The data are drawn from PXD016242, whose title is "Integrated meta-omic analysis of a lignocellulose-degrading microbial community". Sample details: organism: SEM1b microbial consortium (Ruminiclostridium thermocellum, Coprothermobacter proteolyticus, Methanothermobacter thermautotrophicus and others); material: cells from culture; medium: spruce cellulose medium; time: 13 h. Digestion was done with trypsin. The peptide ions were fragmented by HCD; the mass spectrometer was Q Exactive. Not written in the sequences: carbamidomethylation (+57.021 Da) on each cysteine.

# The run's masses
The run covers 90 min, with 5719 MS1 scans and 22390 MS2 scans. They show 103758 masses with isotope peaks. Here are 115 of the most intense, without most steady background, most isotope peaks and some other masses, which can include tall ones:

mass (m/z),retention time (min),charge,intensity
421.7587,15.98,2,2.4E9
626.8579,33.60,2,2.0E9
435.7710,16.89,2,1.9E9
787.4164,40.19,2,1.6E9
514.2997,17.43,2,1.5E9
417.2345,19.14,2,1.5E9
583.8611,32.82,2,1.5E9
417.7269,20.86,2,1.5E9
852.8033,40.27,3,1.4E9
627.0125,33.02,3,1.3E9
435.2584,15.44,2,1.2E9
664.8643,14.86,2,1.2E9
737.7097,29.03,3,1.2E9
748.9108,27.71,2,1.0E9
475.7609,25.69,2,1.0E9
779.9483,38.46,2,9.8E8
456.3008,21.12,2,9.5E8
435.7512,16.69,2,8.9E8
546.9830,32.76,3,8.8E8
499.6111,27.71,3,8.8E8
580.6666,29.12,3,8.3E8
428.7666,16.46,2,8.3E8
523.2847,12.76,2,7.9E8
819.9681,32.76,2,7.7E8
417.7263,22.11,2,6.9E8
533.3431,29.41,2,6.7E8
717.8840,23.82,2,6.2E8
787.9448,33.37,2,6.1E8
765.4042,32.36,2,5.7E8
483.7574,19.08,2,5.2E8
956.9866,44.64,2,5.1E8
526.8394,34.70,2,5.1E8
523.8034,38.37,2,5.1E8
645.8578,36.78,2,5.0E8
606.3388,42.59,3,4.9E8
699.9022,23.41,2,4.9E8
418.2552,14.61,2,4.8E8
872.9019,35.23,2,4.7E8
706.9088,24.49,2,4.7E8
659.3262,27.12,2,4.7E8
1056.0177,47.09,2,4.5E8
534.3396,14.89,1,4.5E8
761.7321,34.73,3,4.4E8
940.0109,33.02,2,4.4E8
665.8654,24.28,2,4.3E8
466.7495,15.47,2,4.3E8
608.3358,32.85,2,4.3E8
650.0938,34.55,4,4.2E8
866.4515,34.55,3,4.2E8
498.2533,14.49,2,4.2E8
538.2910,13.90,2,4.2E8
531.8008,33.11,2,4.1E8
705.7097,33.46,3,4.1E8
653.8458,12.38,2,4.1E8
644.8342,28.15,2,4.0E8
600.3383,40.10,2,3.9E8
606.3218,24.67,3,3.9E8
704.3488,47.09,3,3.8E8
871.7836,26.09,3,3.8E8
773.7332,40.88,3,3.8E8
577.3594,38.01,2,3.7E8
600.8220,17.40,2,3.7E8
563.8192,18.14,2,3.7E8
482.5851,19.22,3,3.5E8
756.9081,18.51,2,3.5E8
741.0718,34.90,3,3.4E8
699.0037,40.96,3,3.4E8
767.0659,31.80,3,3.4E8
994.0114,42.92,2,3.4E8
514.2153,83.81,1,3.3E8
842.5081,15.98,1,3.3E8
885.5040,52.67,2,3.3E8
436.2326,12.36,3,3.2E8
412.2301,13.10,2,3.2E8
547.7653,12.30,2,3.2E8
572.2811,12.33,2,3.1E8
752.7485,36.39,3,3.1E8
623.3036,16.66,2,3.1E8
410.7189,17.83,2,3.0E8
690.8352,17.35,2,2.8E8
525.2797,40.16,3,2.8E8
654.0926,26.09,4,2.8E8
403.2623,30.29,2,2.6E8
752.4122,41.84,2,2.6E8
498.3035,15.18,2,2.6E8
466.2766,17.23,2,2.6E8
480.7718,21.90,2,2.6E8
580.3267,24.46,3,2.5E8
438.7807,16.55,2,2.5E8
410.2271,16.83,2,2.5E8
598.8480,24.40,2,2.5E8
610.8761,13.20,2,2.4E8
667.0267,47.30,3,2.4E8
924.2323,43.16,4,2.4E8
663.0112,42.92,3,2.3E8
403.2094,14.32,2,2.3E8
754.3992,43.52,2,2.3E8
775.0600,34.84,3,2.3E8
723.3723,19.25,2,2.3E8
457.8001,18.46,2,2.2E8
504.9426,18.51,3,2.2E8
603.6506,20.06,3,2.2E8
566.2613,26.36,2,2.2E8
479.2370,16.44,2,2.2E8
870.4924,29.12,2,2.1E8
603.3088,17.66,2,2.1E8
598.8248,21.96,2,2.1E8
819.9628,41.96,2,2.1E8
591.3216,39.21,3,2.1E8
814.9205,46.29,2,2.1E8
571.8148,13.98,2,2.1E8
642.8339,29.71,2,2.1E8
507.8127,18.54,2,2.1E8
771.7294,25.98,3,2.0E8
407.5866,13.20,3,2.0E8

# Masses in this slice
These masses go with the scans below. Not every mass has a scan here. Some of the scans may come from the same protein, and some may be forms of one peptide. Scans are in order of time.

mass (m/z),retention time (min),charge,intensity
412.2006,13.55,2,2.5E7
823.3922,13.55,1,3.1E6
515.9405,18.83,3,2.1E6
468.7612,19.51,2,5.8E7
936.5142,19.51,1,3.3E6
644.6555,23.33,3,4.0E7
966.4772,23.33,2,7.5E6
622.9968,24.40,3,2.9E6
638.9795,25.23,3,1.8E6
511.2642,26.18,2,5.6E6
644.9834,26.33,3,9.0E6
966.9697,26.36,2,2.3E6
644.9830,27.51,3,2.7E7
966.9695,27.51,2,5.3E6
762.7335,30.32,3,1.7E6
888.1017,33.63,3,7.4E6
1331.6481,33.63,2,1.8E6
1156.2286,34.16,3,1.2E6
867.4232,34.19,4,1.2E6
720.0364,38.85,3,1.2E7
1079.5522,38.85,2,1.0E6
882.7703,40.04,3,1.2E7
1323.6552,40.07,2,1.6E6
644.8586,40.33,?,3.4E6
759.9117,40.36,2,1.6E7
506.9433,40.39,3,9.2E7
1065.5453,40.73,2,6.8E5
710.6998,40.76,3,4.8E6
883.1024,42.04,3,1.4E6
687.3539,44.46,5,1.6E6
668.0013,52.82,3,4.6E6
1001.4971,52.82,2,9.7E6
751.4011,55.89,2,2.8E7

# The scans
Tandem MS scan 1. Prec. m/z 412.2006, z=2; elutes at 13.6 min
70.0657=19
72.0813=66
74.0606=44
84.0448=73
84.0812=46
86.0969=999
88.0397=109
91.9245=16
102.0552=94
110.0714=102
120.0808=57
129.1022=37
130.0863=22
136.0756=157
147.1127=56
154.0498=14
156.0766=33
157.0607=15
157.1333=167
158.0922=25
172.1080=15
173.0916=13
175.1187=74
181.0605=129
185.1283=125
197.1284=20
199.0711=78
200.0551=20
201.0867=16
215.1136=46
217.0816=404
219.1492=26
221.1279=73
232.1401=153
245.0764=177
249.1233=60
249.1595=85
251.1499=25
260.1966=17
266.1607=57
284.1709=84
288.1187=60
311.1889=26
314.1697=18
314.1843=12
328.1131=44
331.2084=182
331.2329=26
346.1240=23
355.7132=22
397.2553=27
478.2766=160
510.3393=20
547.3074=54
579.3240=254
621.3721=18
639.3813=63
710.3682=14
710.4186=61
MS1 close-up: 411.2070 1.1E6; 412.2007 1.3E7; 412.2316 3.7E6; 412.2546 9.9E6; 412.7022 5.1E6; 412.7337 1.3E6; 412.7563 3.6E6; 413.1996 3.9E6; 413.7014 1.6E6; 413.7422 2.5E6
Candidate peptides:
1. DETFVGR - near certain, 99%
Source protein: Aspartate-semialdehyde dehydrogenase (asd, A3DE16, Acetivibrio thermocellus)
Assignments:
mz,ion
72.08,imm(V)
74.06,imm(T)
84.04,imm(E-18)
88.04,a1
102.06,imm(E)
120.08,imm(F)
158.09,y1-17
175.12,y1
215.11,y2-17
217.08,a2
232.14,y2
245.08,b2
314.18,y3-17
328.11,b3-18
331.21,y3
346.12,b3
478.28,y4
579.32,y5

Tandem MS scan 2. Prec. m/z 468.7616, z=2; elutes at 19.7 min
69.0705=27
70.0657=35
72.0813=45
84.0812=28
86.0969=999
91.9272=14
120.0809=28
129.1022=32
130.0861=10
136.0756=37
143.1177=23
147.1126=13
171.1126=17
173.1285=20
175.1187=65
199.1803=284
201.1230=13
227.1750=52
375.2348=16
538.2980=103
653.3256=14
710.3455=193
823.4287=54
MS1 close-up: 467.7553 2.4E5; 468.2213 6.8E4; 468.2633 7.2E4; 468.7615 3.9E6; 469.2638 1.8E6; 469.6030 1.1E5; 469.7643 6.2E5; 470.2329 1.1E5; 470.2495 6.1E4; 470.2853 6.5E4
Candidate peptides:
1. ILGDYSIR - near certain, 99%
Source protein: Aspartate-semialdehyde dehydrogenase (asd, A3DE16, Acetivibrio thermocellus)
Assignments:
mz,ion
86.10,imm(L/I)
136.08,imm(Y)
143.12,internal LG-28
171.11,internal LG
173.13,internal SI-28
175.12,y1
199.18,a2
201.12,internal SI
227.18,b2
375.23,y3
538.30,y4
653.33,y5
710.35,y6
823.43,y7

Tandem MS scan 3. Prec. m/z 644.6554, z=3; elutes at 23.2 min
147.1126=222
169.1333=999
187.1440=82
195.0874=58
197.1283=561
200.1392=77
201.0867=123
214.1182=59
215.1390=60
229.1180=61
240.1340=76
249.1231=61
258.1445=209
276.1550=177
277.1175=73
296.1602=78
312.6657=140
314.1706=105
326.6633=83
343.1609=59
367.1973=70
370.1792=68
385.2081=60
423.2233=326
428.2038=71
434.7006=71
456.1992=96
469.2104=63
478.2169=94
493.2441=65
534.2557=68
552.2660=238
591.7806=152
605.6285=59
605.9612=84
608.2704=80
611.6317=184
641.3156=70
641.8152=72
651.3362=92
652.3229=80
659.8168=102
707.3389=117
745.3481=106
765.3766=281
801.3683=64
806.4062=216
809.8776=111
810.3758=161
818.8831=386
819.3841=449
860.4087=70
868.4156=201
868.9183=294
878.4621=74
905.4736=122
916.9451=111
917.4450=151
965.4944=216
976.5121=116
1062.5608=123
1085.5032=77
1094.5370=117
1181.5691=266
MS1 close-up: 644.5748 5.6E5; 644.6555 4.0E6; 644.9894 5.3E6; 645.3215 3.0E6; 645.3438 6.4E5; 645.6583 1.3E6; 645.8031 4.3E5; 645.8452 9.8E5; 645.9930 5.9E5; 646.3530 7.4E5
Candidate peptides:
1. VPVFNGHSESINVEFEK - near certain, 99%
Source protein: Aspartate-semialdehyde dehydrogenase (asd, A3DE16, Acetivibrio thermocellus)
Assignments:
mz,ion
147.11,y1
169.13,a2
195.09,internal GH
197.13,b2
214.12,internal NV
229.12,internal VE
249.12,internal EF-28
258.14,y2-18
276.16,y2
277.12,internal EF
343.16,internal NVE
423.22,y3
456.20,internal FNGH
534.26,y4-18
552.27,y4
611.63,y16^3+
641.32,b12^2+
641.82,b12^2+ M+1
651.34,y5
652.32,internal PVFNGH
659.82,y11^2+
745.35,y13^2+
765.38,y6
809.88,y14-18^2+
810.38,y14-17^2+
818.88,y14^2+
819.38,y14^2+ M+1
868.42,y15^2+
868.92,y15^2+ M+1
878.46,y7
916.95,y16^2+
917.45,y16^2+ M+1
965.49,y8
1094.54,y9
1181.57,y10

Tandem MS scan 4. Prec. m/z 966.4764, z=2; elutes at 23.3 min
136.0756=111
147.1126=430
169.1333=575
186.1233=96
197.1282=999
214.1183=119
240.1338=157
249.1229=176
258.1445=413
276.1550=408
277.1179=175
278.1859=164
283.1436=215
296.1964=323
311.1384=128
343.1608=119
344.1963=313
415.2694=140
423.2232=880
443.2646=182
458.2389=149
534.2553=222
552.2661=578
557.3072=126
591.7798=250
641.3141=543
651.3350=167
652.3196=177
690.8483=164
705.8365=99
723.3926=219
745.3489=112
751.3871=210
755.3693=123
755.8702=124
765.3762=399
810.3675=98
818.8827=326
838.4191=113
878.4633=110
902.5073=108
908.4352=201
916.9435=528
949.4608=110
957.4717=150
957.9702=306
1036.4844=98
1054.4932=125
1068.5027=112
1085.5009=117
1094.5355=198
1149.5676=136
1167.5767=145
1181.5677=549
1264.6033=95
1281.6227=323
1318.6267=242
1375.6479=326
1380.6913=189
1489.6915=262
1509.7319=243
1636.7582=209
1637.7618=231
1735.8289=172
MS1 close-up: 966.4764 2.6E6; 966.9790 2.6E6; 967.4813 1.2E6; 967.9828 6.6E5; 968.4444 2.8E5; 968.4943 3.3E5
The same neutral mass as scan 3, in a different charge state and at about the same time. The peaks in common include that scan's y5, y6, y7, y9, y10, y13^2+, y14^2+ and y16^2+.
Candidate peptides:
1. VPVFNGHSESINVEFEK - near certain, 99%
Source protein: Aspartate-semialdehyde dehydrogenase (asd, A3DE16, Acetivibrio thermocellus)
Assignments:
mz,ion
147.11,y1
169.13,a2
186.12,internal NV-28
197.13,b2
214.12,internal NV
249.12,internal EF-28
258.14,y2-18
276.16,y2
277.12,internal EF
278.19,b3-18
296.20,b3
343.16,internal NVE
344.20,internal PVF
415.27,a4
423.22,y3
443.26,b4
458.24,internal PVFN
534.26,y4-18
552.27,y4
557.31,b5
641.31,b12^2+
651.34,y5
652.32,internal PVFNGH
690.85,b13^2+
723.39,a7
745.35,y13^2+
751.39,b7
755.37,b14^2+
755.87,b14^2+ M+1
765.38,y6
810.37,y14-17^2+
818.88,y14^2+
838.42,b8
878.46,y7
908.44,y16-17^2+
916.94,y16^2+
957.47,prec-18^2+
957.97,prec-17^2+
1036.48,b10-18
1054.49,b10
1094.54,y9
1149.57,b11-18
1167.58,b11
1181.57,y10
1264.60,b12-17
1281.62,b12
1318.63,y11
1375.65,y12
1380.69,b13
1489.69,y13
1509.73,b14
1636.76,y14
1637.76,y14 M+1
1735.83,y15

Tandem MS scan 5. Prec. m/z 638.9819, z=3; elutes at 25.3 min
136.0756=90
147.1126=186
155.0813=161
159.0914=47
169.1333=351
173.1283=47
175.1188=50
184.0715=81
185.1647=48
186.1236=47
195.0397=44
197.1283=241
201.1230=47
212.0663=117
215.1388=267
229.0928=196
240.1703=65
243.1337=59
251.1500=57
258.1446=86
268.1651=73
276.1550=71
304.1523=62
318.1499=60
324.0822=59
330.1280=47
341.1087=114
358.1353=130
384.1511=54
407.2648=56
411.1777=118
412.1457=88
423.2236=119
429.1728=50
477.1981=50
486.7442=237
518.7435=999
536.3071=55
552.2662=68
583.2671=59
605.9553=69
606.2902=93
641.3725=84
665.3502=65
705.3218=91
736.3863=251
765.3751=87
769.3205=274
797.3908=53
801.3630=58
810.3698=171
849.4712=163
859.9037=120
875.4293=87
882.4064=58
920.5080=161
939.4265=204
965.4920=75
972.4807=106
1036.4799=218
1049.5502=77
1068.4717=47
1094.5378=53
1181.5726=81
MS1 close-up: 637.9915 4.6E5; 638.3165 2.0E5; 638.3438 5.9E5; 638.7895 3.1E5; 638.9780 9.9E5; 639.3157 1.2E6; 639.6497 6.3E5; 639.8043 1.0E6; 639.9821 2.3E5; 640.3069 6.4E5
Against scan 4, the neutral mass is about 17.01 Da lighter. The peaks in common include that scan's b2, y1, y2, y3, y4, y6, y9 and y10. Moved by the same mass, divided by the ion's charge: scan 4's y14^2+ to 810.37.
Candidate peptides:
1. VPVFN(-17.03)GHSESINVEFEK - likely, 70%
Source protein: Aspartate-semialdehyde dehydrogenase (asd, A3DE16, Acetivibrio thermocellus), if the peptide is right
Assignments:
mz,ion
147.11,y1
169.13,a2
197.13,b2
258.14,y2-18
276.16,y2
423.22,y3
552.27,y4
605.96,y16^3+
606.29,y16^3+ M+1
765.38,y6
801.36,y14-18^2+
810.37,y14^2+
859.90,y15^2+
965.49,y8
1094.54,y9
1181.57,y10

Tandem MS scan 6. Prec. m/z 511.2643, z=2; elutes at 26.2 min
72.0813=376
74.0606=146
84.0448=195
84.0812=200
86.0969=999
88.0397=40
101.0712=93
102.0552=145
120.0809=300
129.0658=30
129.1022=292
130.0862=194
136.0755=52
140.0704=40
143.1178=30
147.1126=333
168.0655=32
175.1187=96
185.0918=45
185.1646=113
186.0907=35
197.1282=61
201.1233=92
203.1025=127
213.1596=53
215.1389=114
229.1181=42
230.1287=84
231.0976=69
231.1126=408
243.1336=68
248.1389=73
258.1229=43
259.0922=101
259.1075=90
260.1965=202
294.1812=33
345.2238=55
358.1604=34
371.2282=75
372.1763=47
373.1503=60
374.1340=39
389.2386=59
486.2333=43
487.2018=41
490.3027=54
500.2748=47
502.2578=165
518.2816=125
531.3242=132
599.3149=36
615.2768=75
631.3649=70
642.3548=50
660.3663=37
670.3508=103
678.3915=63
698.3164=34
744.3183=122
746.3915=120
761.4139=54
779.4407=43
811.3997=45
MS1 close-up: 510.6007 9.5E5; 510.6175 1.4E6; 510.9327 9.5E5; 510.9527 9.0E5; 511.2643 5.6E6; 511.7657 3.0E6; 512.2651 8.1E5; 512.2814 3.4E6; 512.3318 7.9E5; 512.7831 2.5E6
Candidate peptides:
1. QFDLEELK - near certain, 99%
Source protein: Aspartate-semialdehyde dehydrogenase (asd, A3DE16, Acetivibrio thermocellus)
Assignments:
mz,ion
84.04,imm(E-18)
84.08,imm(K-17)
86.10,imm(L/I)
88.04,imm(D)
101.07,a1
102.06,imm(E)
120.08,imm(F)
129.10,y1-18
130.09,y1-17
147.11,y1
201.12,internal DL-28
215.14,internal LE-28
229.12,internal DL
231.10,internal EE-28
243.13,internal LE
248.14,a2
258.12,b2-18
259.09,internal EE
259.11,b2-17
260.20,y2
358.16,internal DLE
371.23,y3-18
372.18,internal LEE
373.15,b3-18
374.13,b3-17
389.24,y3
486.23,b4-18
487.20,internal DLEE
500.27,y4-18
502.26,prec-18^2+
518.28,y4
615.28,b5-18
631.36,y5
744.32,b6-18
746.39,y6

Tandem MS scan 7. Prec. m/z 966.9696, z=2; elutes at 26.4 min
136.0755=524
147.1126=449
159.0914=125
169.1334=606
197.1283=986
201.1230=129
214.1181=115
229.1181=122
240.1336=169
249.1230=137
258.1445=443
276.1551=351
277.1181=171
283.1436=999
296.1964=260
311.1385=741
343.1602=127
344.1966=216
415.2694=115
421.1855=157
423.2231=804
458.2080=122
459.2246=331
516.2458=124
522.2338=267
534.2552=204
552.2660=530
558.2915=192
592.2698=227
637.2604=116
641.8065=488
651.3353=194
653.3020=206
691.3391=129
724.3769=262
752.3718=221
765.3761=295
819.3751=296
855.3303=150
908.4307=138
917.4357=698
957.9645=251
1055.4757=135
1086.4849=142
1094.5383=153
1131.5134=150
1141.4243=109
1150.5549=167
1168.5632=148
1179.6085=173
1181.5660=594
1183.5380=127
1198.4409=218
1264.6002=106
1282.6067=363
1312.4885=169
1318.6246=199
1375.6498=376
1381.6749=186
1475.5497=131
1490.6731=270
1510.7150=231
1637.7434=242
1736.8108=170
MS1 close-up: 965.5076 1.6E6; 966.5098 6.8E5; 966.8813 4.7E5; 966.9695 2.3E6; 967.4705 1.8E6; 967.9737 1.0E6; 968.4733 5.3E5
Compared with scan 3, the neutral mass is about 0.98 Da heavier. Shared peaks include that scan's y1, y2, y3, y4, y5, y6, y9 and y10. Moved by the same mass, divided by the ion's charge: scan 3's b12^2+ to 641.81, y14^2+ to 819.38, y16^2+ to 917.44.
Candidate peptides:
1. VPVFN(+0.98)GHSESINVEFEK - near certain, 99%
Source protein: Aspartate-semialdehyde dehydrogenase (asd, A3DE16, Acetivibrio thermocellus)
Assignments:
mz,ion
147.11,y1
169.13,a2
197.13,b2
201.12,internal SI
214.12,internal NV
229.12,internal VE
249.12,internal EF-28
258.14,y2-18
276.16,y2
277.12,internal EF
296.20,b3
343.16,internal NVE
344.20,internal PVF
423.22,y3
459.22,internal PVFN(+0.98)
516.25,internal PVFN(+0.98)G
534.26,y4-18
552.27,y4
558.29,b5
641.81,b12^2+
651.34,y5
653.30,internal PVFN(+0.98)GH
691.34,b13^2+
724.38,a7
752.37,b7
765.38,y6
819.38,y14^2+
908.43,y16-18^2+
917.44,y16^2+
957.96,prec-18^2+
1055.48,b10
1094.54,y9
1150.55,b11-18
1168.56,b11
1181.57,y10
1264.60,b12-18
1282.61,b12
1318.62,y11
1375.65,y12
1381.67,b13
1490.67,y13
1510.72,b14
1637.74,y14
1736.81,y15

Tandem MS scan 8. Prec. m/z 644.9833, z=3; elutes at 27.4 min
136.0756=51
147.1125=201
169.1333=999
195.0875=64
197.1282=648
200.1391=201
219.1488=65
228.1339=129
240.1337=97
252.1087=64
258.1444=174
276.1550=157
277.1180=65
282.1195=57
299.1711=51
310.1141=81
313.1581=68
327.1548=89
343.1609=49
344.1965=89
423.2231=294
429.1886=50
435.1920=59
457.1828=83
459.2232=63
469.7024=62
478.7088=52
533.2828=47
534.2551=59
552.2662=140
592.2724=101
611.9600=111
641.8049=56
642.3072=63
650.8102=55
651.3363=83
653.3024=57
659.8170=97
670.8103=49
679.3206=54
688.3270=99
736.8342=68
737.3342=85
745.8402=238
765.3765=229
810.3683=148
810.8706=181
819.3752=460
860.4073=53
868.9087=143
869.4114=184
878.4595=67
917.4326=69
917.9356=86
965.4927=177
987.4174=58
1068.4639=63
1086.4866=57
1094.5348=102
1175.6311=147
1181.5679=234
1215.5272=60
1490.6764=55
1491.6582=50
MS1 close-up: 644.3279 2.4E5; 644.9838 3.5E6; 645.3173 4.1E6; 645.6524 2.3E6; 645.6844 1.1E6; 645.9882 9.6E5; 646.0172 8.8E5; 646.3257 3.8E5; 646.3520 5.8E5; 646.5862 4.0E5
Same neutral mass as scan 7, at another charge. The peaks in common include scan 7's y4, y5, y6, y9, y10, y13, y14^2+ and y16^2+.
Candidate peptides:
1. VPVFN(+0.98)GHSESINVEFEK - near certain, 99%
Source protein: Aspartate-semialdehyde dehydrogenase (asd, A3DE16, Acetivibrio thermocellus)
Assignments:
mz,ion
147.11,y1
169.13,a2
195.09,internal GH
197.13,b2
200.14,internal IN-28
228.13,internal IN
258.14,y2-18
276.16,y2
277.12,internal EF
282.12,internal GHS
310.11,internal N(+0.98)GH
343.16,internal NVE
344.20,internal PVF
423.22,y3
457.18,internal FN(+0.98)GH
459.22,internal PVFN(+0.98)
534.26,y4-18
552.27,y4
611.96,y16^3+
641.80,b12^2+
642.31,b12^2+ M+1
650.81,y11-18^2+
651.34,y5
653.30,internal PVFN(+0.98)GH
659.82,y11^2+
679.32,y12-18^2+
688.33,y12^2+
736.83,y13-18^2+
737.33,y13-17^2+
745.84,y13^2+
765.38,y6
810.37,y14-18^2+
810.87,y14-18^2+ M+1
819.38,y14^2+
868.91,y15^2+
869.41,y15^2+ M+1
878.46,y7
917.43,y16^2+
917.94,y16^2+ M+1
965.49,y8
1094.53,y9
1181.57,y10
1490.68,y13

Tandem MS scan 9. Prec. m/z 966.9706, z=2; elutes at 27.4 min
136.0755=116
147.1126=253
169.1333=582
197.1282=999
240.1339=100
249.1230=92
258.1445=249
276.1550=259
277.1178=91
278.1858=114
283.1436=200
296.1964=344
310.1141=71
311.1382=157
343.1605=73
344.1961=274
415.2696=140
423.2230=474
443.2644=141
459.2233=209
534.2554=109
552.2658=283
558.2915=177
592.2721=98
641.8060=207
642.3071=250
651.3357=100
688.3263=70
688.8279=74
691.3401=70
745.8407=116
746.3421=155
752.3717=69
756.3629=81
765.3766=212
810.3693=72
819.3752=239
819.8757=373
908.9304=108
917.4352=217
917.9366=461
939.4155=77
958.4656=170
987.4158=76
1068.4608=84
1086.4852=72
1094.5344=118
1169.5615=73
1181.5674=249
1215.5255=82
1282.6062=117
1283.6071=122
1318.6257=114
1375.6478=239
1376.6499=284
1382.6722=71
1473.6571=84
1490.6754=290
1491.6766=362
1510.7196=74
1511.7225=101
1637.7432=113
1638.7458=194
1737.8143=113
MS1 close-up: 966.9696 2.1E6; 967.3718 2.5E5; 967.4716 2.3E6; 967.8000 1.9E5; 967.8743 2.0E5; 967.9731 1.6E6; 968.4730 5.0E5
Same neutral mass as scan 8, at another charge and at about the same time. The peaks in common include scan 8's y6, y9, y10, y12^2+, y13, y13^2+, y14^2+ and y16^2+.
Candidate peptides:
1. VPVFN(+0.98)GHSESINVEFEK - near certain, 99%
Source protein: Aspartate-semialdehyde dehydrogenase (asd, A3DE16, Acetivibrio thermocellus)
Assignments:
mz,ion
147.11,y1
169.13,a2
197.13,b2
249.12,internal EF-28
258.14,y2-18
276.16,y2
277.12,internal EF
278.19,b3-18
296.20,b3
310.11,internal N(+0.98)GH
343.16,internal NVE
344.20,internal PVF
415.27,a4
423.22,y3
443.26,b4
459.22,internal PVFN(+0.98)
534.26,y4-18
552.27,y4
558.29,b5
641.81,b12^2+
642.31,b12^2+ M+1
651.34,y5
688.33,y12^2+
688.83,y12^2+ M+1
691.34,b13^2+
745.84,y13^2+
746.34,y13^2+ M+1
752.37,b7
765.38,y6
810.37,y14-18^2+
819.38,y14^2+
819.88,y14^2+ M+1
908.93,y16-17^2+
917.44,y16^2+
917.94,y16^2+ M+1
1094.53,y9
1181.57,y10
1282.61,b12
1283.61,b12 M+1
1318.63,y11
1375.65,y12
1376.65,y12 M+1
1473.66,y13-17
1490.68,y13
1491.68,y13 M+1
1510.72,b14
1511.72,b14 M+1
1637.74,y14
1638.75,y14 M+1

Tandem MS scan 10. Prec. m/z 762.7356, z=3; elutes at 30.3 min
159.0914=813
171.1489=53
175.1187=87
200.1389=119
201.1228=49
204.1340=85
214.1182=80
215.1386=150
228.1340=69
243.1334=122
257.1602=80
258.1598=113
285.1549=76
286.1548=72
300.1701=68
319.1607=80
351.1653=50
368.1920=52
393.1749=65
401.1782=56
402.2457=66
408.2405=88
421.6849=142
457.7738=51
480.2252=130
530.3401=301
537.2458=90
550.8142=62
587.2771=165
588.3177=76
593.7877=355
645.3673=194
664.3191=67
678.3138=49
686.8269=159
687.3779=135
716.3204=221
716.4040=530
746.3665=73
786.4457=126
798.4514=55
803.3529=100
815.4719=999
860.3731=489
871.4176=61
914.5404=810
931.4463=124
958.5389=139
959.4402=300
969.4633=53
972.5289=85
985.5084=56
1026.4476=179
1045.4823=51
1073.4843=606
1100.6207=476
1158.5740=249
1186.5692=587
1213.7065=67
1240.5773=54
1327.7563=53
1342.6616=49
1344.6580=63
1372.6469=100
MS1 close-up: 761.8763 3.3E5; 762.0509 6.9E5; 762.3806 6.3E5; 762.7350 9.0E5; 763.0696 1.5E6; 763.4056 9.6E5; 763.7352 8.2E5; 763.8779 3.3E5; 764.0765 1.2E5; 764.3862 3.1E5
Candidate peptides:
1. RDESVESGVNLWVVADNIRK - near certain, 99%
Source protein: Aspartate-semialdehyde dehydrogenase (asd, A3DE16, Acetivibrio thermocellus)
Assignments:
mz,ion
159.09,imm(W)
200.14,y3-17^2+
214.12,internal VN
228.13,internal NL
257.16,y4-17^2+
258.16,internal WV-28
286.15,internal WV
300.17,internal LW
393.17,b7-18^2+
401.18,b3
408.24,y7^2+
421.68,b8-18^2+
457.77,y8^2+
480.23,b9^2+
530.34,y4
537.25,b10^2+
550.81,y9^2+
587.28,b5
593.79,b11^2+
645.37,y5
678.31,b12-17^2+
686.83,b12^2+
716.32,b6
716.40,y6
798.45,y7-17
803.35,b7
815.47,y7
860.37,b8
914.54,y8
931.45,a9
959.44,b9
1045.48,a10
1073.48,b10
1100.62,y9
1158.57,a11
1186.57,b11
1213.71,y10
1327.76,y11
1344.66,a12
1372.65,b12

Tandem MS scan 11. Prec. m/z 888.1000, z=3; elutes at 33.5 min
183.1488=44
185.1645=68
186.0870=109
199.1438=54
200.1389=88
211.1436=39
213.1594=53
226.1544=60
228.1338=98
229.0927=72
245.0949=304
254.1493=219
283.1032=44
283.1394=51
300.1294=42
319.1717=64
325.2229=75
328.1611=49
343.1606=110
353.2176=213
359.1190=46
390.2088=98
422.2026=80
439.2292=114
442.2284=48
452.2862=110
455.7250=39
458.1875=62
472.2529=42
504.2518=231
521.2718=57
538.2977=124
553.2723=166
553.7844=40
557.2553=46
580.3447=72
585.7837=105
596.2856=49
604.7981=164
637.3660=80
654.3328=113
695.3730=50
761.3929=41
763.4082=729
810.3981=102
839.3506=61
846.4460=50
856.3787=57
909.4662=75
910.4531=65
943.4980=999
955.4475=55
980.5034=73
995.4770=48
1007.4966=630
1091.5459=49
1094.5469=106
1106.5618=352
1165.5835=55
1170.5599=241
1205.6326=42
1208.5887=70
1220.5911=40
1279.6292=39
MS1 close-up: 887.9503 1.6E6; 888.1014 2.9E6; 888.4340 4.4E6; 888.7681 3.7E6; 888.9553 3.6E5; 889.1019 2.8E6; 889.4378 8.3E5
Candidate peptides:
1. NAPGVVVQDDVANNVYPM(+15.99)PIYASGR - near certain, 99%
Source protein: Aspartate-semialdehyde dehydrogenase (asd, A3DE16, Acetivibrio thermocellus)
Assignments:
mz,ion
183.15,internal PI-28
186.09,b2
199.14,internal VV
200.14,internal VQ-28
211.14,internal PI
228.13,internal VQ
229.09,internal NN
245.09,internal PM(+15.99)
254.15,internal PGV
283.14,b3
300.13,internal ANN
319.17,y3
328.16,internal NNV
343.16,internal VQD
353.22,internal PGVV
359.12,internal QDD
390.21,y4
422.20,b5-17
439.23,b5
442.23,internal VVQD
452.29,internal PGVVV
455.73,y8^2+
458.19,internal VQDD
472.25,y9-64^2+
504.25,y9^2+
521.27,b6-17
538.30,b6
553.27,y5
553.78,y10-64^2+
580.34,internal PGVVVQ
585.78,y10^2+
637.37,b7
763.41,y7
846.45,y8-64
943.50,y9-64
995.48,b10
1007.50,y9
1094.55,b11
1106.56,y10-64
1165.58,b12
1170.56,y10
1205.63,y11-64
1279.63,b13

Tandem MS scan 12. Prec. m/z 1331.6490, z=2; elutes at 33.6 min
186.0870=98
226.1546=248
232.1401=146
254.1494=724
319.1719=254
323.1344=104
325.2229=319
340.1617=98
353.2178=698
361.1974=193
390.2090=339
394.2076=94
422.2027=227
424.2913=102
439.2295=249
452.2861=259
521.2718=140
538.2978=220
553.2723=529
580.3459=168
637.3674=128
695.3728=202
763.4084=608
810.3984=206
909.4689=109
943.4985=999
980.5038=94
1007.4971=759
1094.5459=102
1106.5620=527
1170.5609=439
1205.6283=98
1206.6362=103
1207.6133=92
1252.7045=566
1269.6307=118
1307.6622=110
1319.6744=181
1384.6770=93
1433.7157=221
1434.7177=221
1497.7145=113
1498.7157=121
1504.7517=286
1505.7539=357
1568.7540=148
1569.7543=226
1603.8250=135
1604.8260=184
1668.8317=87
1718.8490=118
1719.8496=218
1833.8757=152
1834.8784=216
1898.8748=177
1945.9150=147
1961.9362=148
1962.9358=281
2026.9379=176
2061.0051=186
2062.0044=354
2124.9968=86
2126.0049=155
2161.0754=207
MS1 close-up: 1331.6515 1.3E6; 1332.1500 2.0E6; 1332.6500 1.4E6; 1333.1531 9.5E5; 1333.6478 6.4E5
The same neutral mass as scan 11, at another charge and at about the same time. Shared peaks include that scan's b7, b11, y3, y4, y5, y7, y9 and y10.
Candidate peptides:
1. NAPGVVVQDDVANNVYPM(+15.99)PIYASGR - near certain, 99%
Source protein: Aspartate-semialdehyde dehydrogenase (asd, A3DE16, Acetivibrio thermocellus)
Assignments:
mz,ion
186.09,b2
232.14,y2
254.15,internal PGV
319.17,y3
323.13,b4-17
340.16,b4
353.22,internal PGVV
390.21,y4
422.20,b5-17
439.23,b5
452.29,internal PGVVV
521.27,b6-17
538.30,b6
553.27,y5
580.35,internal PGVVVQ
637.37,b7
763.41,y7
943.50,y9-64
1007.50,y9
1094.55,b11
1106.56,y10-64
1170.56,y10
1205.63,y11-64
1206.64,y11-64 M+1
1269.63,y11
1319.67,y12-64
1433.72,y13-64
1434.72,y13-64 M+1
1497.71,y13
1498.72,y13 M+1
1504.75,y14-64
1505.75,y14-64 M+1
1568.75,y14
1569.75,y14 M+1
1603.83,y15-64
1604.83,y15-64 M+1
1718.85,y16-64
1719.85,y16-64 M+1
1833.88,y17-64
1834.88,y17-64 M+1
1961.94,y18-64
1962.94,y18-64 M+1
2061.01,y19-64
2062.00,y19-64 M+1
2125.00,y19
2126.00,y19 M+1

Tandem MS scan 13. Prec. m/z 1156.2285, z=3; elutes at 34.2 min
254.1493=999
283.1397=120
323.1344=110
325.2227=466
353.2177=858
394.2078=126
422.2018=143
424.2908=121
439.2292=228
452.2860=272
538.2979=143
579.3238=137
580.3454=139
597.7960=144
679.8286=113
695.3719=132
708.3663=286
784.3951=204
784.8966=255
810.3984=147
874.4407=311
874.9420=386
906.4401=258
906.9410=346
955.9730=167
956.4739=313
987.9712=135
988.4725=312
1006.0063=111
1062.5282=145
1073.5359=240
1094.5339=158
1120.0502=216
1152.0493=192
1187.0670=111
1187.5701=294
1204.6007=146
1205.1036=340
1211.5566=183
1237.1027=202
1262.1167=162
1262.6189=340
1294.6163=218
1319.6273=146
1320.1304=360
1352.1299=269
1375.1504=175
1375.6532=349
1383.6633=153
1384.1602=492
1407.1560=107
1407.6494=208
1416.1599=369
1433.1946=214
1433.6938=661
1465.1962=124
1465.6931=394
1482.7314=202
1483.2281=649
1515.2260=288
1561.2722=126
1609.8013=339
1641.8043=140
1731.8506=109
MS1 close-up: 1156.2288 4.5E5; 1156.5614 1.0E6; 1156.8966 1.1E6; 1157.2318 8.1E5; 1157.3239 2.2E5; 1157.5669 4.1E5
Compared with scan 11, the neutral mass is about 804.39 Da heavier. Shared peaks include scan 11's b3, b5 and b6. Moved by the same mass, divided by the ion's charge: that scan's y9^2+ to 906.44 (y16^2+ here), y10^2+ to 987.97 (y17^2+ here).
Candidate peptides:
1. NAPGVVVQDDVANNVYPM(+15.99)PIYASGRDETFVGR - very likely, 90%
Source protein: Aspartate-semialdehyde dehydrogenase (asd, A3DE16, Acetivibrio thermocellus)
Assignments:
mz,ion
283.14,b3
323.13,b4-17
422.20,b5-17
439.23,b5
538.30,b6
579.32,y5
597.80,y11^2+
708.37,y6
784.40,y14^2+
784.90,y14^2+ M+1
874.44,y16-64^2+
874.94,y16-64^2+ M+1
906.44,y16^2+
906.94,y16^2+ M+1
955.97,y17-64^2+
956.47,y17-64^2+ M+1
987.97,y17^2+
988.47,y17^2+ M+1
1094.53,y30^3+
1187.07,y21^2+
1187.57,y21^2+ M+1
1375.65,b14-18
1407.16,y25-17^2+
1407.65,y25-17^2+ M+1
1433.19,y26-64^2+
1433.69,y26-64^2+ M+1
1465.20,y26^2+
1465.69,y26^2+ M+1

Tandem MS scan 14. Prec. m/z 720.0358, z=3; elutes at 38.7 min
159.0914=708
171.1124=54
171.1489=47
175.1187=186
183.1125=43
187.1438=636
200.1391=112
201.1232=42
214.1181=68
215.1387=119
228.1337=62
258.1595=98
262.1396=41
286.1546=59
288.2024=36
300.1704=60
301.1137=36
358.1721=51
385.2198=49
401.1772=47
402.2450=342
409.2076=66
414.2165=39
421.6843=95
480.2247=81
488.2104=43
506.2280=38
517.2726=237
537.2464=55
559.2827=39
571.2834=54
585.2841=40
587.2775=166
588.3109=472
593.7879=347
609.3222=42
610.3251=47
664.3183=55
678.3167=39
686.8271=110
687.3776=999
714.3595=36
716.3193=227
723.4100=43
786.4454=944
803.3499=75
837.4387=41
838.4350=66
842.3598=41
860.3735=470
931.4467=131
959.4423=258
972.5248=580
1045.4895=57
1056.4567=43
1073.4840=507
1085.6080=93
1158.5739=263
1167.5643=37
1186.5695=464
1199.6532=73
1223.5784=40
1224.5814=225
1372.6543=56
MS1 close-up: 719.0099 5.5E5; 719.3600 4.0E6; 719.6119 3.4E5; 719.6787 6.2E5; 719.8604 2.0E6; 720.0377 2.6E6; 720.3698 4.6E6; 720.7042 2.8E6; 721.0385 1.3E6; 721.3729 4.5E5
Against scan 10, this peptide measures about 128.10 Da lighter. The peaks in common include scan 10's b9, b9^2+, b10, b10^2+, b11, b11^2+, b12 and b12^2+. Moved by the same mass: scan 10's y4 to 402.25 (y3 here), y5 to 517.27 (y4 here), y6 to 588.31 (y5 here), y7 to 687.38 (y6 here), y8 to 786.45 (y7 here).
Candidate peptides:
1. RDESVESGVNLWVVADNIR - near certain, 99%
Source protein: Aspartate-semialdehyde dehydrogenase (asd, A3DE16, Acetivibrio thermocellus)
Assignments:
mz,ion
159.09,imm(W)
171.11,internal VA
175.12,y1
200.14,internal NL-28
214.12,internal VN
228.13,internal NL
258.16,internal WV-28
286.15,internal WV
288.20,y2
300.17,internal LW
301.11,internal ADN
358.17,internal SGVN
385.22,y3-17
401.18,b3
402.25,y3
414.22,internal NLW
421.68,b8-18^2+
480.22,b9^2+
488.21,b4
517.27,y4
537.25,b10^2+
559.28,a5
571.28,y5-17
587.28,b5
588.31,y5
593.79,b11^2+
678.32,b12-17^2+
686.83,b12^2+
687.38,y6
714.36,prec-17^3+
716.32,b6
786.45,y7
803.35,b7
842.36,b8-18
860.37,b8
931.45,a9
959.44,b9
972.52,y8
1045.49,a10
1056.46,b10-17
1073.48,b10
1085.61,y9
1158.57,a11
1186.57,b11
1199.65,y10
1372.65,b12

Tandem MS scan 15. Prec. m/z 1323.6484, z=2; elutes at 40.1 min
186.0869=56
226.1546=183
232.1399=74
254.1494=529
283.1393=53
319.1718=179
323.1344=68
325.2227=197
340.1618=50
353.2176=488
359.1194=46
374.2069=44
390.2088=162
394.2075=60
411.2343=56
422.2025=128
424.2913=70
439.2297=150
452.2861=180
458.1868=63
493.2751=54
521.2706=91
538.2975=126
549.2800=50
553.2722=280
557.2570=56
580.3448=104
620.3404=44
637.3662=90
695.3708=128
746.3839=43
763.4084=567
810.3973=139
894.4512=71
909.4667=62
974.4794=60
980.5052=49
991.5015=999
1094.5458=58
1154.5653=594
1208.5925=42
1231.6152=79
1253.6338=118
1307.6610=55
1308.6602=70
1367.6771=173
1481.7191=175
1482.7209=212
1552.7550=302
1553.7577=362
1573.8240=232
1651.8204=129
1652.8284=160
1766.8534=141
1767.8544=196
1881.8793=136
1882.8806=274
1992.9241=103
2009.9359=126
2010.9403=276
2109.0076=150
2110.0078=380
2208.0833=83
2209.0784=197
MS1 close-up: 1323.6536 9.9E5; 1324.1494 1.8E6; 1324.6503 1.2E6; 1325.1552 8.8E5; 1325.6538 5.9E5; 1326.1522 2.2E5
Compared with scan 11, this peptide measures about 16.00 Da lighter. The peaks in common include scan 11's b5, b6, b7, b11, y3, y4, y5 and y7. Moved by the same mass: scan 11's y9 to 991.50, y10 to 1154.57.
Candidate peptides:
1. NAPGVVVQDDVANNVYPMPIYASGR - near certain, 99%
Source protein: Aspartate-semialdehyde dehydrogenase (asd, A3DE16, Acetivibrio thermocellus)
Assignments:
mz,ion
186.09,b2
232.14,y2
254.15,internal PGV
283.14,b3
319.17,y3
323.13,b4-17
340.16,b4
353.22,internal PGVV
359.12,internal QDD
374.21,internal PIY
390.21,y4
411.23,a5
422.20,b5-17
439.23,b5
452.29,internal PGVVV
458.19,internal VQDD
521.27,b6-17
538.30,b6
553.27,y5
580.34,internal PGVVVQ
620.34,b7-17
637.37,b7
746.38,y7-17
763.41,y7
894.45,y8
974.48,y9-17
991.50,y9
1094.55,b11
1154.57,y10
1253.63,y11
1367.68,y12
1481.72,y13
1482.72,y13 M+1
1552.76,y14
1553.76,y14 M+1
1651.82,y15
1652.83,y15 M+1
1766.85,y16
1767.85,y16 M+1
1881.88,y17
1882.88,y17 M+1
1992.92,y18-17
2009.94,y18
2010.94,y18 M+1
2109.01,y19
2208.08,y20
2209.08,y20 M+1

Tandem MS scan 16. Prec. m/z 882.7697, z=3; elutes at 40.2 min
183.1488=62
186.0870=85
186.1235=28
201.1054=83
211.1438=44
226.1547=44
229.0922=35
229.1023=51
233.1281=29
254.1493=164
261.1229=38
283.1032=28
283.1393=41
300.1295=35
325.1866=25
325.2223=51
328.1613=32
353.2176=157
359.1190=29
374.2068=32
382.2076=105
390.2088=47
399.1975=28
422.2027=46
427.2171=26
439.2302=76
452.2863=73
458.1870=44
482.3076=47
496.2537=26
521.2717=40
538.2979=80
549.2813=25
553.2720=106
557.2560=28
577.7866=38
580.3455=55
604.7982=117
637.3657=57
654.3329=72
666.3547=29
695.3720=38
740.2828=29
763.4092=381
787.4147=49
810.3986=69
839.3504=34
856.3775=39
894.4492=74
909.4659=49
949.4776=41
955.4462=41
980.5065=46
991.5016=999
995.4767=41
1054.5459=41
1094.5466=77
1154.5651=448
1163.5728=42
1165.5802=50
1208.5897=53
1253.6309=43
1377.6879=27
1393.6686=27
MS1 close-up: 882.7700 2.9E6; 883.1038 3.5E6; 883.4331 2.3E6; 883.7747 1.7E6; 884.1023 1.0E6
The same neutral mass as scan 15, at another charge and at about the same time. Recurring here: that scan's b11, y4, y5, y7, y8, y9, y10 and y11.
Candidate peptides:
1. NAPGVVVQDDVANNVYPMPIYASGR - near certain, 99%
Source protein: Aspartate-semialdehyde dehydrogenase (asd, A3DE16, Acetivibrio thermocellus)
Assignments:
mz,ion
183.15,internal PI-28
186.09,b2
201.11,internal PM-28
211.14,internal PI
229.09,internal NN
229.10,internal PM
233.13,internal YP-28
254.15,internal PGV
261.12,internal YP
283.14,b3
300.13,internal ANN
325.19,internal APGV
328.16,internal NNV
353.22,internal PGVV
359.12,internal QDD
374.21,internal PIY
382.21,y7^2+
390.21,y4
399.20,internal VANN
422.20,b5-17
439.23,b5
452.29,internal PGVVV
458.19,internal VQDD
496.25,y9^2+
521.27,b6-17
538.30,b6
553.27,y5
577.79,y10^2+
580.35,internal PGVVVQ
637.37,b7
666.35,y6
763.41,y7
894.45,y8
991.50,y9
995.48,b10
1094.55,b11
1154.57,y10
1165.58,b12
1253.63,y11
1393.67,b14

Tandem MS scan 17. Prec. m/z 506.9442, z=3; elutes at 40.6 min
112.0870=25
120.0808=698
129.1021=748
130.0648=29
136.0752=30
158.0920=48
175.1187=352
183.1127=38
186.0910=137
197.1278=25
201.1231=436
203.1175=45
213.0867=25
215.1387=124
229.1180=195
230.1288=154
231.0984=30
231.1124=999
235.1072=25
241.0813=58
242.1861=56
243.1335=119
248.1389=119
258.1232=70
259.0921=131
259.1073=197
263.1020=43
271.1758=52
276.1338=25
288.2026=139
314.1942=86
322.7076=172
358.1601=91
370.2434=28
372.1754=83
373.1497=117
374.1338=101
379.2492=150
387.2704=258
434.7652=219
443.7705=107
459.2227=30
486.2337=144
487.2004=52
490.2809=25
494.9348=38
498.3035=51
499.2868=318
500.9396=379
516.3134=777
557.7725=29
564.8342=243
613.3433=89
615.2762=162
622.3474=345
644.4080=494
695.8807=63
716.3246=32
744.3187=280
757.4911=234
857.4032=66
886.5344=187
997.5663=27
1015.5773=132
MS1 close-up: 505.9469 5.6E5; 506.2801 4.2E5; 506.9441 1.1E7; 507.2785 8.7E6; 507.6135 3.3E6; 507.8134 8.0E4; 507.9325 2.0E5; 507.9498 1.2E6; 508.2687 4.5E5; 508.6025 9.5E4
Against scan 6, this peptide measures about 497.30 Da heavier. Shifted by that mass: that scan's y1 to 644.41 (y5 here), y2 to 757.49 (y6 here), y3 to 886.53 (y7 here), y4 to 1015.58 (y8 here).
Candidate peptides:
1. QFDLEELKEVLR - near certain, 99%
Source protein: Aspartate-semialdehyde dehydrogenase (asd, A3DE16, Acetivibrio thermocellus)
Assignments:
mz,ion
112.09,imm(R-17)
120.08,imm(F)
158.09,y1-17
175.12,y1
201.12,internal DL-28
215.14,internal LE-28
229.12,internal DL
231.10,internal EE-28
235.11,internal FD-28
241.08,internal EE-18
242.19,internal LK
243.13,internal LE
248.14,a2
258.12,b2-18
259.09,internal EE
259.11,b2-17
263.10,internal FD
271.18,y2-17
276.13,b2
288.20,y2
314.19,y5-17^2+
322.71,y5^2+
358.16,internal DLE
370.24,y3-17
372.18,internal LEE
373.15,b3-18
374.13,b3-17
379.25,y6^2+
387.27,y3
434.77,y7-18^2+
443.77,y7^2+
486.23,b4-18
487.20,internal DLEE
498.30,y4-18
499.29,y4-17
500.94,prec-18^3+
516.31,y4
557.77,b9-18^2+
564.83,y9^2+
613.34,y10-18^2+
615.28,b5-18
622.35,y10^2+
644.41,y5
695.88,y11^2+
744.32,b6-18
757.49,y6
857.40,b7-18
886.53,y7
997.57,y8-18
1015.58,y8

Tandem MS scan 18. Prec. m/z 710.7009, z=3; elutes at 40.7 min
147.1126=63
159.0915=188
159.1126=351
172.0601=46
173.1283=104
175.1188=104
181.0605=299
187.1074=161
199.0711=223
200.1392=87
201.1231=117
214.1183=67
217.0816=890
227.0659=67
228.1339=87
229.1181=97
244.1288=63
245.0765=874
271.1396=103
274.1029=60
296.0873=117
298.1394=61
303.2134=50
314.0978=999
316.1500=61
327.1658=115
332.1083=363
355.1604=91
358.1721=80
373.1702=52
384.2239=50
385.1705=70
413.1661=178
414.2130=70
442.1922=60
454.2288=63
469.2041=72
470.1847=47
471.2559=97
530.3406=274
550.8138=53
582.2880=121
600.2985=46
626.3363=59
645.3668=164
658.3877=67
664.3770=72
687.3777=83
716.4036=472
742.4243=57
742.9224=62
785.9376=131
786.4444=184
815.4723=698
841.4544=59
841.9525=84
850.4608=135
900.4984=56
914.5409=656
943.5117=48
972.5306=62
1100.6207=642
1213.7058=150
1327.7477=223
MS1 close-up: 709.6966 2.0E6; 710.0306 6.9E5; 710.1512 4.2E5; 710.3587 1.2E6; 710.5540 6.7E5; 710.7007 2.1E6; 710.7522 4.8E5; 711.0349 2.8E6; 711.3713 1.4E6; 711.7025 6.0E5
Relative to scan 10, the neutral mass is about 156.10 Da lighter. The peaks in common include scan 10's y5, y6, y7, y8, y9, y9^2+, y10 and y11. Moved by the same mass: scan 10's b3 to 245.08 (b2 here).
Candidate peptides:
1. DESVESGVNLWVVADNIRK - near certain, 99%
Source protein: Aspartate-semialdehyde dehydrogenase (asd, A3DE16, Acetivibrio thermocellus)
Assignments:
mz,ion
147.11,y1
159.09,imm(W)
159.11,internal SV-28
187.11,internal SV
200.14,y3-17^2+
201.12,internal VE-28
214.12,internal VN
217.08,a2
227.07,b2-18
228.13,internal NL
229.12,internal VE
244.13,internal SGV
245.08,b2
271.14,internal GVN
274.10,internal ESG
298.14,internal ESV-18
303.21,y2
314.10,b3-18
316.15,internal ESV
332.11,b3
358.17,internal SGVN
373.17,internal VESG
384.22,internal GVNL
413.17,b4-18
414.21,internal NLW
530.34,y4
550.81,y9^2+
645.37,y5
664.38,y11^2+
716.40,y6
742.42,y13^2+
742.92,y13^2+ M+1
785.94,y14^2+
786.44,y14^2+ M+1
815.47,y7
841.45,y15-18^2+
841.95,y15-17^2+
850.46,y15^2+
914.54,y8
943.51,y17^2+
1100.62,y9
1213.71,y10
1327.75,y11

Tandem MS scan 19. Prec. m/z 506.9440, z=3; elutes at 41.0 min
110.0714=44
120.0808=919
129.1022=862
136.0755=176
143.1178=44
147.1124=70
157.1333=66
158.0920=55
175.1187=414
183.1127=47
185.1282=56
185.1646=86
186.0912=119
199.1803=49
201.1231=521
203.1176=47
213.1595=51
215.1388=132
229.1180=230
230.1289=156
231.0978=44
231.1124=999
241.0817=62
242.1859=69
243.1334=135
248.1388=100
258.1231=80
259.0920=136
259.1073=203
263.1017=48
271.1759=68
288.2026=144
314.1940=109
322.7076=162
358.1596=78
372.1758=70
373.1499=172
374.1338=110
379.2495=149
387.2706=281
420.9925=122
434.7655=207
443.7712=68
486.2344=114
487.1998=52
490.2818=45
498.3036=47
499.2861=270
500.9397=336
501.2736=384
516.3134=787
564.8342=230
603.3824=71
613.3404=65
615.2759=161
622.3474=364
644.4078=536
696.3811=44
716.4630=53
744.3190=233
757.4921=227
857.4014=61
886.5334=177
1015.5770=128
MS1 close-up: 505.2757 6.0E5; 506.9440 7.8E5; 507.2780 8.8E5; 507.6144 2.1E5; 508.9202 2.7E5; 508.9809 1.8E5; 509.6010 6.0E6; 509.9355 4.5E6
Same precursor as scan 17 and at about the same time. Recurring here: that scan's y5^2+, y6, y6^2+, y7, y7^2+, y8, y9^2+ and y10^2+.
Candidate peptides:
1. QFDLEELKEVLR - near certain, 99%
Source protein: Aspartate-semialdehyde dehydrogenase (asd, A3DE16, Acetivibrio thermocellus)
Assignments:
mz,ion
120.08,imm(F)
158.09,y1-17
175.12,y1
185.16,internal VL-28
201.12,internal DL-28
213.16,internal VL
215.14,internal LE-28
229.12,internal DL
231.10,internal EE-28
241.08,internal EE-18
242.19,internal LK
243.13,internal LE
248.14,a2
258.12,b2-18
259.09,internal EE
259.11,b2-17
263.10,internal FD
271.18,y2-17
288.20,y2
314.19,y5-17^2+
322.71,y5^2+
358.16,internal DLE
372.18,internal LEE
373.15,b3-18
374.13,b3-17
379.25,y6^2+
387.27,y3
434.77,y7-18^2+
443.77,y7^2+
486.23,b4-18
487.20,internal DLEE
498.30,y4-18
499.29,y4-17
500.94,prec-18^3+
501.27,prec-18^3+ M+1
516.31,y4
564.83,y9^2+
613.34,y10-18^2+
615.28,b5-18
622.35,y10^2+
644.41,y5
744.32,b6-18
757.49,y6
857.40,b7-18
886.53,y7
1015.58,y8

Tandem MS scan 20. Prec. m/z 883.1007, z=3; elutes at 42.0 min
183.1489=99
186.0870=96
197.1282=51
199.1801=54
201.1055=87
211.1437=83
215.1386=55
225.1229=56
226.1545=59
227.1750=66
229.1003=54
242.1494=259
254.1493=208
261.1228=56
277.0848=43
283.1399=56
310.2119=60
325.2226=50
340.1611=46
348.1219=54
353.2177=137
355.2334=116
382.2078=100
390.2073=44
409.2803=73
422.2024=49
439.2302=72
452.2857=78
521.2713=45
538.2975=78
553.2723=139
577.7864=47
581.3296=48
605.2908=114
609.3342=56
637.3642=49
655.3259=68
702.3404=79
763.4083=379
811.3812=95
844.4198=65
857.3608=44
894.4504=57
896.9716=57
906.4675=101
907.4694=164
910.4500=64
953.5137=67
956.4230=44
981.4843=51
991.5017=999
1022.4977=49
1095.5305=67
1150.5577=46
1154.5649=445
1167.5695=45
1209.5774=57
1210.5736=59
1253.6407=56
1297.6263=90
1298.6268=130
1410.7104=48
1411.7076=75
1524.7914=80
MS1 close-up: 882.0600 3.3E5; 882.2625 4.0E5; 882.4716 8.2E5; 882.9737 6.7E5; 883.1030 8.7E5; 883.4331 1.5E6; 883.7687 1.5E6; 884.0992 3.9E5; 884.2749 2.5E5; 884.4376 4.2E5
Relative to scan 16, the neutral mass is about 0.99 Da heavier. Recurring here: scan 16's y5, y7, y7^2+, y8, y9, y10, y10^2+ and y11. Shifted by that mass: that scan's b11 to 1095.53.
Candidate peptides:
1. NAPGVVVQ(+0.98)DDVANNVYPMPIYASGR - likely, 70%
2. NAPGVVVQDDVANNVYPMPIYASGR as its M+1 isotope - long shot, 10%
3. NAPGVVVQDDVAN(+0.98)NVYPMPIYASGR - long shot, 5%
4. NAPGVVVQDDVANN(+0.98)VYPMPIYASGR - long shot, 5%
Source protein: Aspartate-semialdehyde dehydrogenase (asd, A3DE16, Acetivibrio thermocellus)
Assignments (best match):
mz,ion
183.15,internal PI-28
186.09,b2
201.11,internal PM-28
211.14,internal PI
229.10,internal PM
254.15,internal PGV
261.12,internal YP
283.14,b3
340.16,b4
353.22,internal PGVV
355.23,internal GVVV
382.21,y7^2+
390.21,y4
422.20,b5-17
439.23,b5
452.29,internal PGVVV
521.27,b6-17
538.30,b6
553.27,y5
577.79,y10^2+
581.33,internal PGVVVQ(+0.98)
637.36,b7
763.41,y7
894.45,y8
991.50,y9
1095.53,b11
1154.56,y10
1253.64,y11

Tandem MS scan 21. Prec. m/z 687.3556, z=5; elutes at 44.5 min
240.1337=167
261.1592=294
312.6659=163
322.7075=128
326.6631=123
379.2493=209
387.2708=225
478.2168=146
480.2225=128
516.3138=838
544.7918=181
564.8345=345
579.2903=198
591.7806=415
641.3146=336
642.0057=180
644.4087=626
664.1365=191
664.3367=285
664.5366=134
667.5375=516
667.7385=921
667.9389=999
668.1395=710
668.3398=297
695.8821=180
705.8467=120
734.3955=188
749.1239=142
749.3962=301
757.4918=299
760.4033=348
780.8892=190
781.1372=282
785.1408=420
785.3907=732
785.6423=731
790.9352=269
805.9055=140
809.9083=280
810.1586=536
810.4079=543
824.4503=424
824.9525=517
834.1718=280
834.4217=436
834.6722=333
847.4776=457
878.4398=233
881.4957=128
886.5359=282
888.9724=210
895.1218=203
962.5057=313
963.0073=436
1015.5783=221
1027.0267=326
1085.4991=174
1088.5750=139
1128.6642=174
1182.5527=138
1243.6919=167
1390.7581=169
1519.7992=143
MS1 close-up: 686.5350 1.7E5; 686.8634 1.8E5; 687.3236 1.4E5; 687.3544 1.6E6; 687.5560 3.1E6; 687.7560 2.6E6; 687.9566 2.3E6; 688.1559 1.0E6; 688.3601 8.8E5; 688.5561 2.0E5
Compared with scan 17, the neutral mass is about 1913.93 Da heavier. Shared peaks include scan 17's y5, y5^2+, y6, y6^2+, y7, y8, y9^2+ and y11^2+.
Candidate peptides:
1. VPVFNGHSESINVEFEKQ(+0.98)FDLEELKEVLR - near certain, 99%
Source protein: Aspartate-semialdehyde dehydrogenase (asd, A3DE16, Acetivibrio thermocellus)
Assignments:
mz,ion
322.71,y5^2+
379.25,y6^2+
387.27,y3
516.31,y4
564.83,y9^2+
641.31,b12^2+
642.01,y15^3+
644.41,y5
667.54,y28^5+
667.74,y28^5+ M+1
667.94,y28^5+ M+2
668.14,y28^5+ M+3
695.88,y11^2+
757.49,y6
760.40,y12^2+
824.45,y13^2+
824.95,y13^2+ M+1
886.54,y7
888.97,y14^2+
962.51,y15^2+
963.01,y15^2+ M+1
1015.58,y8
1027.03,y16^2+
1128.66,y9
1243.69,y10
1390.76,y11
1519.80,y12

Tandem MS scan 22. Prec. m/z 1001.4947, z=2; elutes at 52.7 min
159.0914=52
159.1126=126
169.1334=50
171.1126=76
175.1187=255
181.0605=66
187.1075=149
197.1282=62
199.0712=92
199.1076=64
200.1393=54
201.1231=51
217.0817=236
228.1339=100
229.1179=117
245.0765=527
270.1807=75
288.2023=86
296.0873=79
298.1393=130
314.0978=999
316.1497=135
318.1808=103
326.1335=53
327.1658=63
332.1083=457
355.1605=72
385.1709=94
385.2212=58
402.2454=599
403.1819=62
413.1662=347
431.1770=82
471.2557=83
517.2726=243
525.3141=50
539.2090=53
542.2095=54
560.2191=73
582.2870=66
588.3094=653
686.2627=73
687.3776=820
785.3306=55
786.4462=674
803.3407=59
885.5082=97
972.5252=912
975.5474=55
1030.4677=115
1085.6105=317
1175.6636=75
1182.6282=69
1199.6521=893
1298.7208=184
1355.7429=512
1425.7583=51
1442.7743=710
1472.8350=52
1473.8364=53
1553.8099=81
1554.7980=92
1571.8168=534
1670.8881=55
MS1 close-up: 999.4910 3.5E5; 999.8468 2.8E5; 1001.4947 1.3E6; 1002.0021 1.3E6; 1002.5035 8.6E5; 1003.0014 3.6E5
Relative to scan 18, the neutral mass is about 128.11 Da lighter. Recurring here: scan 18's b2 and b3. Shifted by that mass: scan 18's y4 to 402.25 (y3 here), y5 to 517.27 (y4 here), y6 to 588.31 (y5 here), y7 to 687.38 (y6 here), y8 to 786.45 (y7 here).
Candidate peptides:
1. DESVESGVNLWVVADNIR - near certain, 99%
Source protein: Aspartate-semialdehyde dehydrogenase (asd, A3DE16, Acetivibrio thermocellus)
Assignments:
mz,ion
159.09,imm(W)
159.11,internal SV-28
171.11,internal VA
175.12,y1
187.11,internal SV
200.14,internal NL-28
201.12,internal VE-28
217.08,a2
228.13,internal NL
229.12,internal VE
245.08,b2
270.18,internal VVA
288.20,y2
298.14,internal ESV-18
314.10,b3-18
316.15,internal ESV
332.11,b3
385.22,y3-17
402.25,y3
403.18,a4
413.17,b4-18
431.18,b4
517.27,y4
542.21,b5-18
560.22,b5
588.31,y5
686.26,b7-18
687.38,y6
785.33,b8-18
786.45,y7
803.34,b8
972.53,y8
1030.47,b10
1085.61,y9
1182.63,y10-17
1199.65,y10
1298.72,y11
1355.74,y12
1425.76,y13-17
1442.77,y13
1553.81,y14-18
1554.80,y14-17
1571.82,y14
1670.89,y15

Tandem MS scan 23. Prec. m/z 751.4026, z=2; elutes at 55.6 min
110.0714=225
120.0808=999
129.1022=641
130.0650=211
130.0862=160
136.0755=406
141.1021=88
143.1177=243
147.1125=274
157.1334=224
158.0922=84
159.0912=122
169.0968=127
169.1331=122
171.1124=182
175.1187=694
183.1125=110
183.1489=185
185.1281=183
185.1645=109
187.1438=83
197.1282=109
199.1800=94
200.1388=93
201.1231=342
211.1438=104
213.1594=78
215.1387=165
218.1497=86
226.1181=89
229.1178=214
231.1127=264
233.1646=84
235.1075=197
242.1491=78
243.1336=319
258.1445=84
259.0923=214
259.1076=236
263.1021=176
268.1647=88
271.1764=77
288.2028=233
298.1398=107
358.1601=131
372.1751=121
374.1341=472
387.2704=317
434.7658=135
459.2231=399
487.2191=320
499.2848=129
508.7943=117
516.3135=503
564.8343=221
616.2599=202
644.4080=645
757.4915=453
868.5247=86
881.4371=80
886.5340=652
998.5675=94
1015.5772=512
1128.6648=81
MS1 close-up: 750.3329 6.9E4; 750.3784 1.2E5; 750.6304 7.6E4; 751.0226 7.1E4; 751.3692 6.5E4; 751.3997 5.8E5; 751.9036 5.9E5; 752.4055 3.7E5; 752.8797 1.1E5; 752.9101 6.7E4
Against scan 19, the neutral mass is about 17.02 Da lighter. Shared peaks include scan 19's y2, y3, y4, y5, y6, y7, y8 and y9^2+.
Candidate peptides:
1. (-17.03)-QFDLEELKEVLR - near certain, 99%
Source protein: Aspartate-semialdehyde dehydrogenase (asd, A3DE16, Acetivibrio thermocellus)
Assignments:
mz,ion
120.08,imm(F)
158.09,y1-17
175.12,y1
185.16,internal VL-28
201.12,internal DL-28
213.16,internal VL
215.14,internal LE-28
229.12,internal DL
231.11,a2
235.11,internal FD-28
243.13,internal LE
258.14,internal KE
259.09,internal EE
259.11,b2
263.10,internal FD
271.18,y2-17
288.20,y2
358.16,internal DLE
372.18,internal LEE
374.13,b3
387.27,y3
434.77,y7-18^2+
459.22,a4
487.22,b4
499.28,y4-17
516.31,y4
564.83,y9^2+
616.26,b5
644.41,y5
757.49,y6
868.52,y7-18
886.53,y7
1015.58,y8
1128.66,y9

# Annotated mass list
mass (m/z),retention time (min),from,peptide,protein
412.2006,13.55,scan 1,DETFVGR,asd
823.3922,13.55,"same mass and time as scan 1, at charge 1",DETFVGR,asd
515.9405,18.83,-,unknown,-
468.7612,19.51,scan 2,ILGDYSIR,asd
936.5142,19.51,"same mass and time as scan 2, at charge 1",ILGDYSIR,asd
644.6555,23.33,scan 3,VPVFNGHSESINVEFEK,asd
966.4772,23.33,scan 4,VPVFNGHSESINVEFEK,asd
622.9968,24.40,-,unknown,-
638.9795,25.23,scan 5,VPVFN(-17.03)GHSESINVEFEK (uncertain),"asd, if the peptide is right"
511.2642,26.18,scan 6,QFDLEELK,asd
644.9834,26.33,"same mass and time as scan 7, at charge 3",VPVFN(+0.98)GHSESINVEFEK,asd
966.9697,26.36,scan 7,VPVFN(+0.98)GHSESINVEFEK,asd
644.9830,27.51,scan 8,VPVFN(+0.98)GHSESINVEFEK,asd
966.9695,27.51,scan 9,VPVFN(+0.98)GHSESINVEFEK,asd
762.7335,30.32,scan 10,RDESVESGVNLWVVADNIRK,asd
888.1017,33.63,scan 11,NAPGVVVQDDVANNVYPM(+15.99)PIYASGR,asd
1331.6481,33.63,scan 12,NAPGVVVQDDVANNVYPM(+15.99)PIYASGR,asd
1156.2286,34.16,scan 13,NAPGVVVQDDVANNVYPM(+15.99)PIYASGRDETFVGR,asd
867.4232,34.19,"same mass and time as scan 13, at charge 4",NAPGVVVQDDVANNVYPM(+15.99)PIYASGRDETFVGR,asd
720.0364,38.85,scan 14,RDESVESGVNLWVVADNIR,asd
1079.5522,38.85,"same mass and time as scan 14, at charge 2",RDESVESGVNLWVVADNIR,asd
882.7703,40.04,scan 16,NAPGVVVQDDVANNVYPMPIYASGR,asd
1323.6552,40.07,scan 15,NAPGVVVQDDVANNVYPMPIYASGR,asd
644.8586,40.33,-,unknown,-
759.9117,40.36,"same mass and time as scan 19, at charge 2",QFDLEELKEVLR,asd
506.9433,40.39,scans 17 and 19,QFDLEELKEVLR,asd
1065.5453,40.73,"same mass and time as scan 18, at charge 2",DESVESGVNLWVVADNIRK,asd
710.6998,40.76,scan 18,DESVESGVNLWVVADNIRK,asd
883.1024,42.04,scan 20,NAPGVVVQ(+0.98)DDVANNVYPMPIYASGR (modification uncertain),asd
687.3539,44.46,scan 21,VPVFNGHSESINVEFEKQ(+0.98)FDLEELKEVLR,asd
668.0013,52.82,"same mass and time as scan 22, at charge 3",DESVESGVNLWVVADNIR,asd
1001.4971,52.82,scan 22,DESVESGVNLWVVADNIR,asd
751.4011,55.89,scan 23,(-17.03)-QFDLEELKEVLR,asd

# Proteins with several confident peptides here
- Scans 1, 2, 3, 4, 6, 7, 8, 9, 10, 11, 12, 13, 14, 15, 16, 17, 18, 19, 20, 21, 22 and 23: 12 peptides of Aspartate-semialdehyde dehydrogenase (asd, A3DE16, Acetivibrio thermocellus). These scans cover residues 216-223, 231-291 and 294-313 of its 332 residues. Scan 5 may belong here too.